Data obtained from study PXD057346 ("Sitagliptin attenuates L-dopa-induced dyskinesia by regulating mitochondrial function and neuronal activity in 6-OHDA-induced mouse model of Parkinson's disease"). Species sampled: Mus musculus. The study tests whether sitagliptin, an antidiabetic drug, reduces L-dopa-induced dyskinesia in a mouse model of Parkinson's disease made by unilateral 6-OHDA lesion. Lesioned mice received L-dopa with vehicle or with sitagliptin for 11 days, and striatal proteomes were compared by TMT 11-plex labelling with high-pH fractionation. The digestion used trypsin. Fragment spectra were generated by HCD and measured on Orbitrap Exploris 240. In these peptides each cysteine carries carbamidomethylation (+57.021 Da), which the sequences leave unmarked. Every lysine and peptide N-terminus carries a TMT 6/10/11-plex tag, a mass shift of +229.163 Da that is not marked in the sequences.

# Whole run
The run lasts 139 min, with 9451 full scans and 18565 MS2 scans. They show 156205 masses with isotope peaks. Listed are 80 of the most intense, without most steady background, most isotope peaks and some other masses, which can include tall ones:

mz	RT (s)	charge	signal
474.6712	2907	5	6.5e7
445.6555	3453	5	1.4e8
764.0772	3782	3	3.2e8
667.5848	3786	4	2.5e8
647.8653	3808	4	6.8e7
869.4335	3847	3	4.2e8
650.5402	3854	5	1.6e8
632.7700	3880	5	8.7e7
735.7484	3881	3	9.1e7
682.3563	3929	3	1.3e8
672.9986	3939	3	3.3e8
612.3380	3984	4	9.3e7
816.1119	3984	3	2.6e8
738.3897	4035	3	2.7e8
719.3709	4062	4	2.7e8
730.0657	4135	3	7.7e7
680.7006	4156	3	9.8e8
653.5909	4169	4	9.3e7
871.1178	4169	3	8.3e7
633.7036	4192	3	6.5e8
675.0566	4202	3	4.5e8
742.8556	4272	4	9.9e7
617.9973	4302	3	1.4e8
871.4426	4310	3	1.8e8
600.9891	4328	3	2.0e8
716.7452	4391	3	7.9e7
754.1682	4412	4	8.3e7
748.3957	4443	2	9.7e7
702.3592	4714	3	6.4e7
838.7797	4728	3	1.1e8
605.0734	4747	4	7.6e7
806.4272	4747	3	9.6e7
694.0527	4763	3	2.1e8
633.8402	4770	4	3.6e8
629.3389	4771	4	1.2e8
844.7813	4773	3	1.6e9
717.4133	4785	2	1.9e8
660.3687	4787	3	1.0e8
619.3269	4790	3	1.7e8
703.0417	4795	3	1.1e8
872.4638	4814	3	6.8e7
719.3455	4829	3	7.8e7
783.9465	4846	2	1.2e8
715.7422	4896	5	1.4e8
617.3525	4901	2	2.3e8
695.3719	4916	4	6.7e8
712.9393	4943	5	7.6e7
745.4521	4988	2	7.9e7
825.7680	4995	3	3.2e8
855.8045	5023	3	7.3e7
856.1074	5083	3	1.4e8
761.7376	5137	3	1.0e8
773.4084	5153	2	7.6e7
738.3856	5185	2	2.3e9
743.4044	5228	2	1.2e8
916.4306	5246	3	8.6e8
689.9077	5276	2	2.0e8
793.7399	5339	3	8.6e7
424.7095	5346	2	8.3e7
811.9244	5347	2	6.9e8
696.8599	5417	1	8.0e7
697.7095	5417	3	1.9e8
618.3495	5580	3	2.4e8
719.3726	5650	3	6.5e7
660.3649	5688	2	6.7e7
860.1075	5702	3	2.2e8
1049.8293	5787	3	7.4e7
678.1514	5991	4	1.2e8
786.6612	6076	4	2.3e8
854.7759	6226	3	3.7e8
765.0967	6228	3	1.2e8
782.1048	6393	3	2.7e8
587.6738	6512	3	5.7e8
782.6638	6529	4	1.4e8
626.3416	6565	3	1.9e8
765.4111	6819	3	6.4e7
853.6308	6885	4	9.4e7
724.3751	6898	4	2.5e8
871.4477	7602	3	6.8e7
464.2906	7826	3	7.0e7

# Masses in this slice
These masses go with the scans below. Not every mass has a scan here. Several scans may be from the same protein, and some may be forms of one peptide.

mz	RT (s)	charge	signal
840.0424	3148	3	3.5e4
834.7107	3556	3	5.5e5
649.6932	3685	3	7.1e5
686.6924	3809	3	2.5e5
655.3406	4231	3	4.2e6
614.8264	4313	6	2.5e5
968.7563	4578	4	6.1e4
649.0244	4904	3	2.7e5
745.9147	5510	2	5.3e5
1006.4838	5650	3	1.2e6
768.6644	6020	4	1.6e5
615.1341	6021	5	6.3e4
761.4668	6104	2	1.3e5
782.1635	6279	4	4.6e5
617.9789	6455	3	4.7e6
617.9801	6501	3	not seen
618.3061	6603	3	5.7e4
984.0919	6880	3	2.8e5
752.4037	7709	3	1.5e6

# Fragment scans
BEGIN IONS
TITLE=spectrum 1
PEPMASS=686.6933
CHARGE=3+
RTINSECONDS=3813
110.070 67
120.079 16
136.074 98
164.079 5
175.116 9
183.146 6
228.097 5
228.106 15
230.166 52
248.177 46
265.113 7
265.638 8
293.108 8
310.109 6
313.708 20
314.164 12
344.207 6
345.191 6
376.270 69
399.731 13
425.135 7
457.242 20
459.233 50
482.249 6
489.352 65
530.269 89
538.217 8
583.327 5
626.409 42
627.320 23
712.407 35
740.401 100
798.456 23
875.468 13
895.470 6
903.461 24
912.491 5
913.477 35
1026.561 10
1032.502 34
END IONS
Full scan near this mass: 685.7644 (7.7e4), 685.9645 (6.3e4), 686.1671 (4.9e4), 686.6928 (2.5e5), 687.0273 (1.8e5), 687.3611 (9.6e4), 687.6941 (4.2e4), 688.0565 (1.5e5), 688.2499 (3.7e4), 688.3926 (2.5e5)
Proposed peptides:
  NDAPLYEIN[Deamidated]GDHLK | very high
From: Glypican-4 (Gpc4, P51655)
Peaks accounted for:
ion	m/z
b5	740.401
Y immonium	136.074
b3	530.269
y1	376.270
H immonium	110.070
y2	489.352
intact tag	230.166
b2	459.233
y3	626.409
y6	913.477
a5	712.407
b7	1032.502
b6	903.461
b4	627.320
y5	798.456
y6^2	457.242
y3^2	313.708
y5^2	399.731
a6	875.468
y7	1026.561
internal YE	293.108
internal N[Deamidated]GDH	425.135
internal YE-CO	265.113
b1	344.207
internal GDH	310.109
y6-H2O	895.470

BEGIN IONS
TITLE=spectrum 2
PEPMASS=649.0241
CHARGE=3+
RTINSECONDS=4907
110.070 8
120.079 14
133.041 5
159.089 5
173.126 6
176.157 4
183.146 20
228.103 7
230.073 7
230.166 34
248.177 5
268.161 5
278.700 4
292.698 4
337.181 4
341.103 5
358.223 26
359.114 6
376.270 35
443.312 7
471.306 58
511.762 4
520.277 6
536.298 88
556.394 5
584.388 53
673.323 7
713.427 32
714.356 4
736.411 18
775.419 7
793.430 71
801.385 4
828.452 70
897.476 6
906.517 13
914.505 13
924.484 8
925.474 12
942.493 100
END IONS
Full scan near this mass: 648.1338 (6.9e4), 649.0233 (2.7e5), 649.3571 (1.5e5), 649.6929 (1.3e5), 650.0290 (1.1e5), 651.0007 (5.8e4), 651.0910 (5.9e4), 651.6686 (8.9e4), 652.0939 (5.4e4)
Proposed peptides:
  QIIEDNPLGSLCK | very high
From: 1-phosphatidylinositol 4,5-bisphosphate phosphodiesterase gamma-2 (Plcg2, Q8CIH5)
Peaks accounted for:
ion	m/z
b6	942.493
y2	536.298
y5	793.430
b5	828.452
b2	471.306
b3	584.388
y1	376.270
intact tag	230.166
b4	713.427
b1	358.223
y4	736.411
y6	906.517
a6	914.505
b6-NH3	925.474
b6-H2O	924.484
a2	443.312
internal DN	230.073
y5-H2O	775.419
internal EDN	359.114
internal PLG	268.161
internal EDN-H2O	341.103
a3	556.394
C(cam) immonium	133.041

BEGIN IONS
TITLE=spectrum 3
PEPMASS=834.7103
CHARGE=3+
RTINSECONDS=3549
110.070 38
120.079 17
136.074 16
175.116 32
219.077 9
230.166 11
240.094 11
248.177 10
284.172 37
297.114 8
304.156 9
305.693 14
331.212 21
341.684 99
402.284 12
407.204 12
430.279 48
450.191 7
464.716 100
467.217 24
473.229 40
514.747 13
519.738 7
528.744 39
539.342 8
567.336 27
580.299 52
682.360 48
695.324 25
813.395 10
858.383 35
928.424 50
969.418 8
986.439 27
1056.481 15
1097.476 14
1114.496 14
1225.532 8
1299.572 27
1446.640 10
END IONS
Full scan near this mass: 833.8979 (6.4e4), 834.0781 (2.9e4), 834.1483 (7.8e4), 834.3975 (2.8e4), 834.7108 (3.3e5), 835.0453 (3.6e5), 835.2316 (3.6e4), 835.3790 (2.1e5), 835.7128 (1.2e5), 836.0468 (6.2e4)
Proposed peptides:
  TVHDMDQFGQQQYDIYER | very high
From: Plakophilin-4 (Pkp4, Q68FH0)
Peaks accounted for:
ion	m/z
b6^2	464.716
b4^2	341.684
y4	580.299
b6	928.424
b4	682.360
b2	430.279
b7^2	528.744
H immonium	110.070
b3^2	284.172
y6	858.383
y1	175.116
y7	986.439
y10	1299.572
b3	567.336
y5	695.324
y3	467.217
b1	331.212
F immonium	120.079
Y immonium	136.074
b7	1056.481
y8-NH3	1097.476
y8	1114.496
b5^2	407.204
a2	402.284
intact tag	230.166
y11	1446.640
b5	813.395
y2	304.156
y9-NH3	1225.532
a3	539.342
y7-NH3	969.418
b7-H2O^2	519.738
y3-NH3	450.191

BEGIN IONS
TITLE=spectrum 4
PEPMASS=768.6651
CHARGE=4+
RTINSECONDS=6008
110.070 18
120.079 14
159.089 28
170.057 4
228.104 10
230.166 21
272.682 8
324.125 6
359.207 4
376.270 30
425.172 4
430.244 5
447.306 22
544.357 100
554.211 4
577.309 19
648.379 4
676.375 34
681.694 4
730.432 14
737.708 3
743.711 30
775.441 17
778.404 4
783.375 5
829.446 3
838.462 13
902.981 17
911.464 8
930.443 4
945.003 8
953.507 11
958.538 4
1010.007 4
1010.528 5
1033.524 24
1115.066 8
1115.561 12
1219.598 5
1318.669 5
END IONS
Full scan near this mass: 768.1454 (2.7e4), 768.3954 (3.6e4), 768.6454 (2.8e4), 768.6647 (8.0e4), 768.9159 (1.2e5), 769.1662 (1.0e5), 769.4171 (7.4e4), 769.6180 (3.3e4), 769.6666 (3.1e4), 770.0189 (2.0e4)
Proposed peptides:
  EAFVVEEWVKETHADLWPAK | very high
From: Coatomer subunit beta' (Copb2, O55029)
Peaks accounted for:
ion	m/z
y3	544.357
b4	676.375
b15^3	743.711
y1	376.270
W immonium	159.089
b7	1033.524
y2	447.306
intact tag	230.166
b3	577.309
H immonium	110.070
b5	775.441
b11^2	902.981
y4	730.432
F immonium	120.079
b10^2	838.462
b15^2+i	1115.561
b12^2	953.507
y3^2	272.682
b15^2	1115.066
internal HAD	324.125
b8	1219.598
b2	430.244
b9	1318.669
b1	359.207
y6	958.538
a4	648.379
b13^3	681.694
internal THAD	425.172

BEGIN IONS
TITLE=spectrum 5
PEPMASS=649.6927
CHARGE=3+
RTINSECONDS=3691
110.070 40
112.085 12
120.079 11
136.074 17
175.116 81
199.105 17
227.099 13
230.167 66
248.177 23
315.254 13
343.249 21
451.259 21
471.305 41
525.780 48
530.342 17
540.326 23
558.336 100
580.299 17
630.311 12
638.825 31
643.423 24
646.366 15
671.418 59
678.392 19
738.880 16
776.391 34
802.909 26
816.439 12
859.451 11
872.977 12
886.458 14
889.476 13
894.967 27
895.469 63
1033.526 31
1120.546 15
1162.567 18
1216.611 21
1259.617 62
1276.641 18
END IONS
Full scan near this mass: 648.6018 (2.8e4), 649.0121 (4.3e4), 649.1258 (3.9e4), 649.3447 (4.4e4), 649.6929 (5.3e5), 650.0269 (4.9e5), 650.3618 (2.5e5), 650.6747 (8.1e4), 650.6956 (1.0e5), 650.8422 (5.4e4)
Proposed peptides:
  LQSLPEGSLGREYLR | very high
From: Ubiquinone biosynthesis protein COQ4 homolog, mitochondrial (Coq4, Q8BGB8)
Peaks accounted for:
ion	m/z
b3	558.336
y1	175.116
intact tag	230.167
y11-NH3	1259.617
b4	671.418
y9^2	525.780
b2	471.305
y6-NH3	776.391
y9-NH3	1033.526
y11^2	638.825
y14^2	802.909
a4	643.423
b3-H2O	540.326
y3	451.259
b1	343.249
y10-NH3	1162.567
y11	1276.641
Y immonium	136.074
y4	580.299
internal PE-CO	199.105
a3	530.342
y13^2	738.880
a1	315.254
internal PE	227.099
y7-NH3	889.476
R-NH3 immonium	112.085
y11-NH3^2	630.311

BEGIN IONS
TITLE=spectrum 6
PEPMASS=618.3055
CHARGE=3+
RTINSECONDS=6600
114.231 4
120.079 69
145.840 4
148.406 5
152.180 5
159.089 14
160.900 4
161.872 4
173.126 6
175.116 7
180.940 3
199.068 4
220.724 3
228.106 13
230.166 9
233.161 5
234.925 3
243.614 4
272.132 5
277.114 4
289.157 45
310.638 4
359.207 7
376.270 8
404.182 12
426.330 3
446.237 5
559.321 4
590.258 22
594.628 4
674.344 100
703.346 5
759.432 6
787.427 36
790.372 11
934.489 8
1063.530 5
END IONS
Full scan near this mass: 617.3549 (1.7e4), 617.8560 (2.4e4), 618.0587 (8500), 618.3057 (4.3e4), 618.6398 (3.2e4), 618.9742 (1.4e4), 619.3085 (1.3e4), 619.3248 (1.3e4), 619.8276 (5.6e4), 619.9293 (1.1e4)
Proposed peptides:
  ESLDLFESIWN[Deamidated]NR | very high
From: Guanine nucleotide-binding protein G(olf) subunit alpha (Gnal, Q8CGK7)
Peaks accounted for:
ion	m/z
b4	674.344
F immonium	120.079
y2	289.157
b5	787.427
y4	590.258
W immonium	159.089
y3	404.182
y6	790.372
intact tag	230.166
b6	934.489
b1	359.207
y1	175.116
a5	759.432
b7	1063.530
y2-NH3	272.132
y5	703.346
b2	446.237
b3	559.321
internal FE	277.114

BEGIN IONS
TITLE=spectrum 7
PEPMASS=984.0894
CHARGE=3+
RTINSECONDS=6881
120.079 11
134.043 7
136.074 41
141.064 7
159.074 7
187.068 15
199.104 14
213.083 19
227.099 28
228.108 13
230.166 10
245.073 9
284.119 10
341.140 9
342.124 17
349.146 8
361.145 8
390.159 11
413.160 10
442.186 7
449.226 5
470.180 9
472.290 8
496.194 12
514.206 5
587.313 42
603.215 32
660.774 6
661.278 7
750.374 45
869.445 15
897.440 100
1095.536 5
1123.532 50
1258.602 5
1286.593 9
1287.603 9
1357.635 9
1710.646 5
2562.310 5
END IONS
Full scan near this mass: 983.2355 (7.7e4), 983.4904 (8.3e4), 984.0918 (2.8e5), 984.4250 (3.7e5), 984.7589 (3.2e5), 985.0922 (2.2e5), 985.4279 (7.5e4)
Proposed peptides:
  IEDYFPEYANYTVPEDATPDAGED | high
From: Guanine nucleotide-binding protein G(olf) subunit alpha (Gnal, Q8CGK7)
Peaks accounted for:
ion	m/z
b5	897.440
b7	1123.532
b4	750.374
b3	587.313
Y immonium	136.074
y6	603.215
internal PE	227.099
internal PD	213.083
internal PED	342.124
internal DA	187.068
a5	869.445
internal TP	199.104
F immonium	120.079
internal PEY	390.159
internal PDA	284.119
intact tag	230.166
internal PEDA	413.160
y2-H2O	245.073
internal PDAG	341.140
internal PDAGE	470.180
b8+i	1287.603
b9	1357.635
b8	1286.593
b2	472.290
internal YAN	349.146
y1	134.043
internal DA-CO	159.074
a7	1095.536
internal PEDAT	514.206
a8	1258.602

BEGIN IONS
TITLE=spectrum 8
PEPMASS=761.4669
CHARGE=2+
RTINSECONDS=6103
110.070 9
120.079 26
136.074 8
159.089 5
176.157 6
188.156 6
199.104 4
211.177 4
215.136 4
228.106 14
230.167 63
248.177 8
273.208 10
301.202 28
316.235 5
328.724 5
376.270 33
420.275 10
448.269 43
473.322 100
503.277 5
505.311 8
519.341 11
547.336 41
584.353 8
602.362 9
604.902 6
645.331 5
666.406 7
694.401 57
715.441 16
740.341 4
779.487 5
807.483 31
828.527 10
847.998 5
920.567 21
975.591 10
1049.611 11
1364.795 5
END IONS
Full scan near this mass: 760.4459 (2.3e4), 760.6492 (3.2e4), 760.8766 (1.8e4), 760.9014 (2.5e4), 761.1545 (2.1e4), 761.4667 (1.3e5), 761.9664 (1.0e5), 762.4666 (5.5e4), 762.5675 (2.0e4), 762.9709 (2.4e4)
Proposed peptides:
  AFVFILEPK | very high
From: 1-phosphatidylinositol 4,5-bisphosphate phosphodiesterase gamma-2 (Plcg2, Q8CIH5)
Peaks accounted for:
ion	m/z
y2	473.322
intact tag	230.167
b4	694.401
b2	448.269
b3	547.336
y1	376.270
b5	807.483
b1	301.202
F immonium	120.079
b6	920.567
y4	715.441
b7	1049.611
a3	519.341
y5	828.527
a2	420.275
a1	273.208
y6	975.591
y3	602.362
y3-H2O	584.353
a4	666.406
internal FILE	503.277
a5	779.487

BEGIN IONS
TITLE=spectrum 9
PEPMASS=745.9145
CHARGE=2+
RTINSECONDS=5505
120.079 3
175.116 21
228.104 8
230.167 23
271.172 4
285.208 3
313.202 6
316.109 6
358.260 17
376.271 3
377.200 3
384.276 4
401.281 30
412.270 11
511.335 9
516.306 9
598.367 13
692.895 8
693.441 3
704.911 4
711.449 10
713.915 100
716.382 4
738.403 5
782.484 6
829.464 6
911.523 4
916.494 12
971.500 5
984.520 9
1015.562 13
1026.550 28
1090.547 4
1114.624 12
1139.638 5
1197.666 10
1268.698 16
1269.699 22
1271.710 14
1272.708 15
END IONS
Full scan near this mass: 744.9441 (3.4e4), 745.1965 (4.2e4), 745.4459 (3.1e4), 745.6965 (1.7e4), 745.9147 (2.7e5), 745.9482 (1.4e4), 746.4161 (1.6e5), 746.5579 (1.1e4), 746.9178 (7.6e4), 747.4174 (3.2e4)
Proposed peptides:
  M[Oxidation]VVSIAEDLLR | very high
From: HEAT repeat-containing protein 5B (Heatr5b, Q8C547)
Peaks accounted for:
ion	m/z
precursor-CH4SO^2	713.915
y3	401.281
b8-CH4SO	1026.550
intact tag	230.167
y1	175.116
b4-CH4SO	598.367
y9	1015.562
y10	1114.624
y8	916.494
b2-CH4SO	412.270
b5-CH4SO	711.449
y4	516.306
b3-CH4SO	511.335
b6-CH4SO	782.484
y7	829.464
internal AED	316.109
b9-CH4SO	1139.638
y2-NH3	271.172
b8	1090.547
y6	716.382
b7-CH4SO	911.523
b1	377.200

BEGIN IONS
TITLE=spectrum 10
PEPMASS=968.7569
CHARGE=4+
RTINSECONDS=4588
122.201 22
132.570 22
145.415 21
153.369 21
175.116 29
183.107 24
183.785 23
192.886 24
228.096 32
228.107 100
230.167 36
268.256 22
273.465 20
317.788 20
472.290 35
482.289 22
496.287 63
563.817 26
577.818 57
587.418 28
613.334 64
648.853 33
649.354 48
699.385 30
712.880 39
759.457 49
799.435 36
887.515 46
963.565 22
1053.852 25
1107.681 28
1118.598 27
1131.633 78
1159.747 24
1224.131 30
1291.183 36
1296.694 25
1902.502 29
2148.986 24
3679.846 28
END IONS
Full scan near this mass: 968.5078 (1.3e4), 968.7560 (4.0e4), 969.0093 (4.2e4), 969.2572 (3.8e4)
Proposed peptides:
  KCPFYAAQPDKGTLGGSNCPFQTTVAVLR selected as M+1 | high
  KCPFYAAQPDKGTLGGSN[Deamidated]CPFQTTVAVLR | very low
The extra dalton could be deamidation or an isotope peak.
From: Heme oxygenase 2 (Hmox2, O70252)
Peaks accounted for, taking the likeliest candidate:
ion	m/z
y10	1131.633
b6^2	613.334
b4^2	496.287
b5^2	577.818
y7	759.457
b7^2+i	649.354
y8	887.515
b8^2	712.880
intact tag	230.167
b7^2	648.853
y21^2	1224.131
y1	175.116
b1	587.418
b28-NH3	3679.846
b7	1296.694

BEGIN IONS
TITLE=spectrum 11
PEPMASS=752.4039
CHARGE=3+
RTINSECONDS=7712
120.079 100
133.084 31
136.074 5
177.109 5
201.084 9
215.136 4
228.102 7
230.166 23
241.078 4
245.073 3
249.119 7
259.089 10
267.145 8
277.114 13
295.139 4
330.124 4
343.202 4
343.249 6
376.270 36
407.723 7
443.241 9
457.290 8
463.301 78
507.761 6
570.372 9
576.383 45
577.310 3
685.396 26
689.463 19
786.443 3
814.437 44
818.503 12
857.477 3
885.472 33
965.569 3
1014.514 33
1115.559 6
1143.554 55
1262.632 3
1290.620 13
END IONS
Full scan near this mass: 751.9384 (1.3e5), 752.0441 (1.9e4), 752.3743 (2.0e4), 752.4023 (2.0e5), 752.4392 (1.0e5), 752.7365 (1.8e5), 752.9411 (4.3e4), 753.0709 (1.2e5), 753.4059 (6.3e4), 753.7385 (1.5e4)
Proposed peptides:
  INLDEAEEFFELISK | very high
From: Regulator of G-protein signaling 12 (Rgs12, Q8CGE9)
Peaks accounted for:
ion	m/z
F immonium	120.079
y2	463.301
b8	1143.554
y3	576.383
b5	814.437
y1	376.270
b6	885.472
b7	1014.514
b4	685.396
intact tag	230.166
y4	689.463
internal EF	277.114
b9	1290.620
y5	818.503
internal EE	259.089
internal EA	201.084
b3	570.372
internal ELIS	443.241
internal FF-CO	267.145
b2	457.290
internal EF-CO	249.119
a8	1115.559
b1	343.249
internal EE-H2O	241.078
internal FF	295.139
internal EAE	330.124
internal DE	245.073
a6	857.477
a5	786.443
y6	965.569
a9	1262.632

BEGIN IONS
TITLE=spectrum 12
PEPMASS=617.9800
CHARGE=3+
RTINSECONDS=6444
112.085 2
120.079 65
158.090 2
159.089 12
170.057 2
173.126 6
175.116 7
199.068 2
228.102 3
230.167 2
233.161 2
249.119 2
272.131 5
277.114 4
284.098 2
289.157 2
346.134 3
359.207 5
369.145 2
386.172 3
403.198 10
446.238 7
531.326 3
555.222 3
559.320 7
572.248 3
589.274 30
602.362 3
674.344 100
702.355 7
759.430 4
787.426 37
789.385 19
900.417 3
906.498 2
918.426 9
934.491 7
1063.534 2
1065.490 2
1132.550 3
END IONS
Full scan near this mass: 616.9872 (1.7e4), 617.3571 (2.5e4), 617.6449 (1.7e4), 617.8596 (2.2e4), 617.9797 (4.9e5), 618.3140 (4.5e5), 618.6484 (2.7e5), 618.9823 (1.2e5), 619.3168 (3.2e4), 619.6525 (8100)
Against scan 6, the neutral mass is about 0.98 Da lighter. The peaks in common include that scan's b2, b3, b4, b5, b6, b7, y1 and y2. Moved by the same mass: that scan's y3 to 403.198, y4 to 589.274, y5 to 702.355, y6 to 789.385.
Proposed peptides:
  ESLDLFESIWNNR | very high
From: Guanine nucleotide-binding protein G(olf) subunit alpha (Gnal, Q8CGK7)
Peaks accounted for:
ion	m/z
b4	674.344
F immonium	120.079
b5	787.426
y4	589.274
y6	789.385
W immonium	159.089
y3	403.198
y7	918.426
y5	702.355
b3	559.320
b2	446.238
y1	175.116
b6	934.491
y2-NH3	272.131
b1	359.207
internal FE	277.114
a5	759.430
y3-NH3	386.172
b8-H2O	1132.550
y4-NH3	572.248
y7-H2O	900.417
a3	531.326
intact tag	230.167
y8	1065.490
a6	906.498
y2	289.157
b7	1063.534
y1-NH3	158.090
internal FE-CO	249.119
R-NH3 immonium	112.085

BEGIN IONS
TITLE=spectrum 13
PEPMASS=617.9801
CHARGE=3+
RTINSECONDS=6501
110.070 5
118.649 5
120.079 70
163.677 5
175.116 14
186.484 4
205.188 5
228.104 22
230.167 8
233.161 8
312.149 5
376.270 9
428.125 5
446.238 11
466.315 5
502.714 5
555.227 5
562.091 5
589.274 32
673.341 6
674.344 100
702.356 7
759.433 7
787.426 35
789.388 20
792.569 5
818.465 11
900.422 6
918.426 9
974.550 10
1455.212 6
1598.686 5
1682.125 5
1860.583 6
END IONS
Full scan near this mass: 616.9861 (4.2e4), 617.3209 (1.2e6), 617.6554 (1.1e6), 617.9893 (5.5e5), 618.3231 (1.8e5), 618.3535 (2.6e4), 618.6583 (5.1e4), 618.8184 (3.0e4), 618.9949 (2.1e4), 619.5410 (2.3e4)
The same precursor as scan 12. Recurring here: scan 12's b2, b4, b5, y1, y4, y5, y6 and y7.
Proposed peptides:
  ESLDLFESIWNNR | very high
From: Guanine nucleotide-binding protein G(olf) subunit alpha (Gnal, Q8CGK7)
Peaks accounted for:
ion	m/z
b4	674.344
F immonium	120.079
b5	787.426
y4	589.274
y6	789.388
y1	175.116
b2	446.238
y7	918.426
intact tag	230.167
a5	759.433
y5	702.356
y7-H2O	900.422

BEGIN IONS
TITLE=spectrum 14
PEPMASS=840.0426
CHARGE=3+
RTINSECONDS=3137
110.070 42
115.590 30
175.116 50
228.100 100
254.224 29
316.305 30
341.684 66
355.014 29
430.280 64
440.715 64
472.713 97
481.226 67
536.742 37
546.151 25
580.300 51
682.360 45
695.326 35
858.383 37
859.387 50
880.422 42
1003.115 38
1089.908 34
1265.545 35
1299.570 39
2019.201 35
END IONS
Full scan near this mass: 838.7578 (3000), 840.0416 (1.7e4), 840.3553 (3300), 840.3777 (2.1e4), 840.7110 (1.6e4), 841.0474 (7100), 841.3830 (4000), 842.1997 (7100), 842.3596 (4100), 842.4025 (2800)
Against scan 3, the neutral mass is about 16.00 Da heavier. The peaks in common include scan 3's b2, b4, b4^2, y1, y4, y5, y6 and y10. Shifted by that mass, divided by the ion's charge: scan 3's b6^2 to 472.713, b7^2 to 536.742.
Proposed peptides:
  TVHDM[Oxidation]DQFGQQQYDIYER | high
From: Plakophilin-4 (Pkp4, Q68FH0)
Peaks accounted for:
ion	m/z
b6^2	472.713
b4^2	341.684
b2	430.280
y4	580.300
y1	175.116
b4	682.360
b6-CH4SO	880.422
H immonium	110.070
y10	1299.570
y6	858.383
b7^2	536.742
y5	695.326

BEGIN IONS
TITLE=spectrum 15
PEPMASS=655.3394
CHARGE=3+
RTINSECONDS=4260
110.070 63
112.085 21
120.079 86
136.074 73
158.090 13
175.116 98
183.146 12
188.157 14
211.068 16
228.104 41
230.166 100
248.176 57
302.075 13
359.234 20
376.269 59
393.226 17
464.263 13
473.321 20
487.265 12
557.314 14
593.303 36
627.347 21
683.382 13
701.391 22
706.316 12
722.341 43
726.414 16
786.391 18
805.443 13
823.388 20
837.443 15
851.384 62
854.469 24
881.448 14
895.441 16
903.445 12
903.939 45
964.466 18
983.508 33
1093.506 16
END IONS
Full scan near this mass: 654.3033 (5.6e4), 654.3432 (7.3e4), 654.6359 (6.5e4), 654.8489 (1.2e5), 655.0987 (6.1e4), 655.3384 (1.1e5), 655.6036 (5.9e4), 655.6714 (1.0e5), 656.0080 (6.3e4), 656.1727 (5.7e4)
Proposed peptides:
  YAEEELEQVREALR | very high
From: Stromal interaction molecule 1 (Stim1, P70302)
Peaks accounted for:
ion	m/z
intact tag	230.166
y1	175.116
Y immonium	136.074
b5	851.384
b4	722.341
b3	593.303
y8-NH3	983.508
y7-NH3	854.469
y5-NH3	627.347
R-NH3 immonium	112.085
y3	359.234
a5	823.388
b6	964.466
y13^2	786.391
b1	393.226
b13^2	895.441
b7	1093.506
y6-NH3	726.414
y9^2	557.314
b2	464.263
y1-NH3	158.090

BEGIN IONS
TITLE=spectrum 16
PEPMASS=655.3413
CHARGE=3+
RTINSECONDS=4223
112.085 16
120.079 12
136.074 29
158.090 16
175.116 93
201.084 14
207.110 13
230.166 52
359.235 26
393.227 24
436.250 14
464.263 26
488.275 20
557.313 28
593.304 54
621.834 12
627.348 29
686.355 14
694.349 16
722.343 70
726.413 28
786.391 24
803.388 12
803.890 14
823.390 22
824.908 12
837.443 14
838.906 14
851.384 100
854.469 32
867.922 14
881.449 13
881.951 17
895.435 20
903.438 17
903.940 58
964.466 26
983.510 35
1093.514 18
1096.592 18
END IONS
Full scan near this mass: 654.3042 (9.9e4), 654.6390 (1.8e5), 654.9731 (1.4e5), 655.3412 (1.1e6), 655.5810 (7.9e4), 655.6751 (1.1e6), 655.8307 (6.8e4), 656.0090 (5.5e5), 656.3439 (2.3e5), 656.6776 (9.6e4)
The same precursor as scan 15. The peaks in common include that scan's b4, b5, b6, b7, y1, y3, y9^2 and y13^2.
Proposed peptides:
  YAEEELEQVREALR | very high
From: Stromal interaction molecule 1 (Stim1, P70302)
Peaks accounted for:
ion	m/z
b5	851.384
y1	175.116
b4	722.343
b3	593.304
intact tag	230.166
y8-NH3	983.510
y7-NH3	854.469
y5-NH3	627.348
Y immonium	136.074
y6-NH3	726.413
y9^2	557.313
b6	964.466
b2	464.263
y3	359.235
y13^2	786.391
b1	393.227
a5	823.390
y4	488.275
y9-NH3	1096.592
b7	1093.514
y1-NH3	158.090
R-NH3 immonium	112.085
a4	694.349
y7^2	436.250
b11^2+i	803.890
b12^2	838.906
y11^2	686.355
internal AE	201.084
b11^2	803.388
y10^2	621.834

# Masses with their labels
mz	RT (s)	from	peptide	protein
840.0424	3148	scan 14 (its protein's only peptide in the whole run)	TVHDM[Oxidation]DQFGQQQYDIYER	Pkp4 (rests on one peptide)
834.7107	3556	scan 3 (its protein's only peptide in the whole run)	TVHDMDQFGQQQYDIYER	Pkp4 (rests on one peptide)
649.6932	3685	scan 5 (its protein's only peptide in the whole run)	LQSLPEGSLGREYLR	Coq4 (rests on one peptide)
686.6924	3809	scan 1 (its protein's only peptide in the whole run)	NDAPLYEIN[Deamidated]GDHLK	Gpc4 (rests on one peptide)
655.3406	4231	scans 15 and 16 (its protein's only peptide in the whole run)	YAEEELEQVREALR	Stim1 (rests on one peptide)
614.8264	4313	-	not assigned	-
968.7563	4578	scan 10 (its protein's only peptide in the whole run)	KCPFYAAQPDKGTLGGSNCPFQTTVAVLR selected as M+1	Hmox2 (rests on one peptide)
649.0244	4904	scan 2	QIIEDNPLGSLCK	Plcg2
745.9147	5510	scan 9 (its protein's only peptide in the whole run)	M[Oxidation]VVSIAEDLLR	Heatr5b (rests on one peptide)
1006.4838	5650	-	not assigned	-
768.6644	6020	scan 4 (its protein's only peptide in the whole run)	EAFVVEEWVKETHADLWPAK	Copb2 (rests on one peptide)
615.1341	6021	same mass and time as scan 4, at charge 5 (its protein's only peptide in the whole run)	EAFVVEEWVKETHADLWPAK	Copb2 (rests on one peptide)
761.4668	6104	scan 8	AFVFILEPK	Plcg2
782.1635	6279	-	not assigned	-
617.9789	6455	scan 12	ESLDLFESIWNNR	Gnal
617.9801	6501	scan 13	ESLDLFESIWNNR	Gnal
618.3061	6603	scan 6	ESLDLFESIWN[Deamidated]NR	Gnal
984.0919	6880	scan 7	IEDYFPEYANYTVPEDATPDAGED	Gnal
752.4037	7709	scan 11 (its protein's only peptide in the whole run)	INLDEAEEFFELISK	Rgs12 (rests on one peptide)

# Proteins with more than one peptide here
- Scans 2 and 8: 2 peptides of 1-phosphatidylinositol 4,5-bisphosphate phosphodiesterase gamma-2 (Plcg2, Q8CIH5). These scans cover residues 838-850 and 871-879 of its 1265 residues.
- Scans 6, 7, 12 and 13: 2 peptides of Guanine nucleotide-binding protein G(olf) subunit alpha (Gnal, Q8CGK7). These scans cover residues 255-267 and 295-318 of its 381 residues.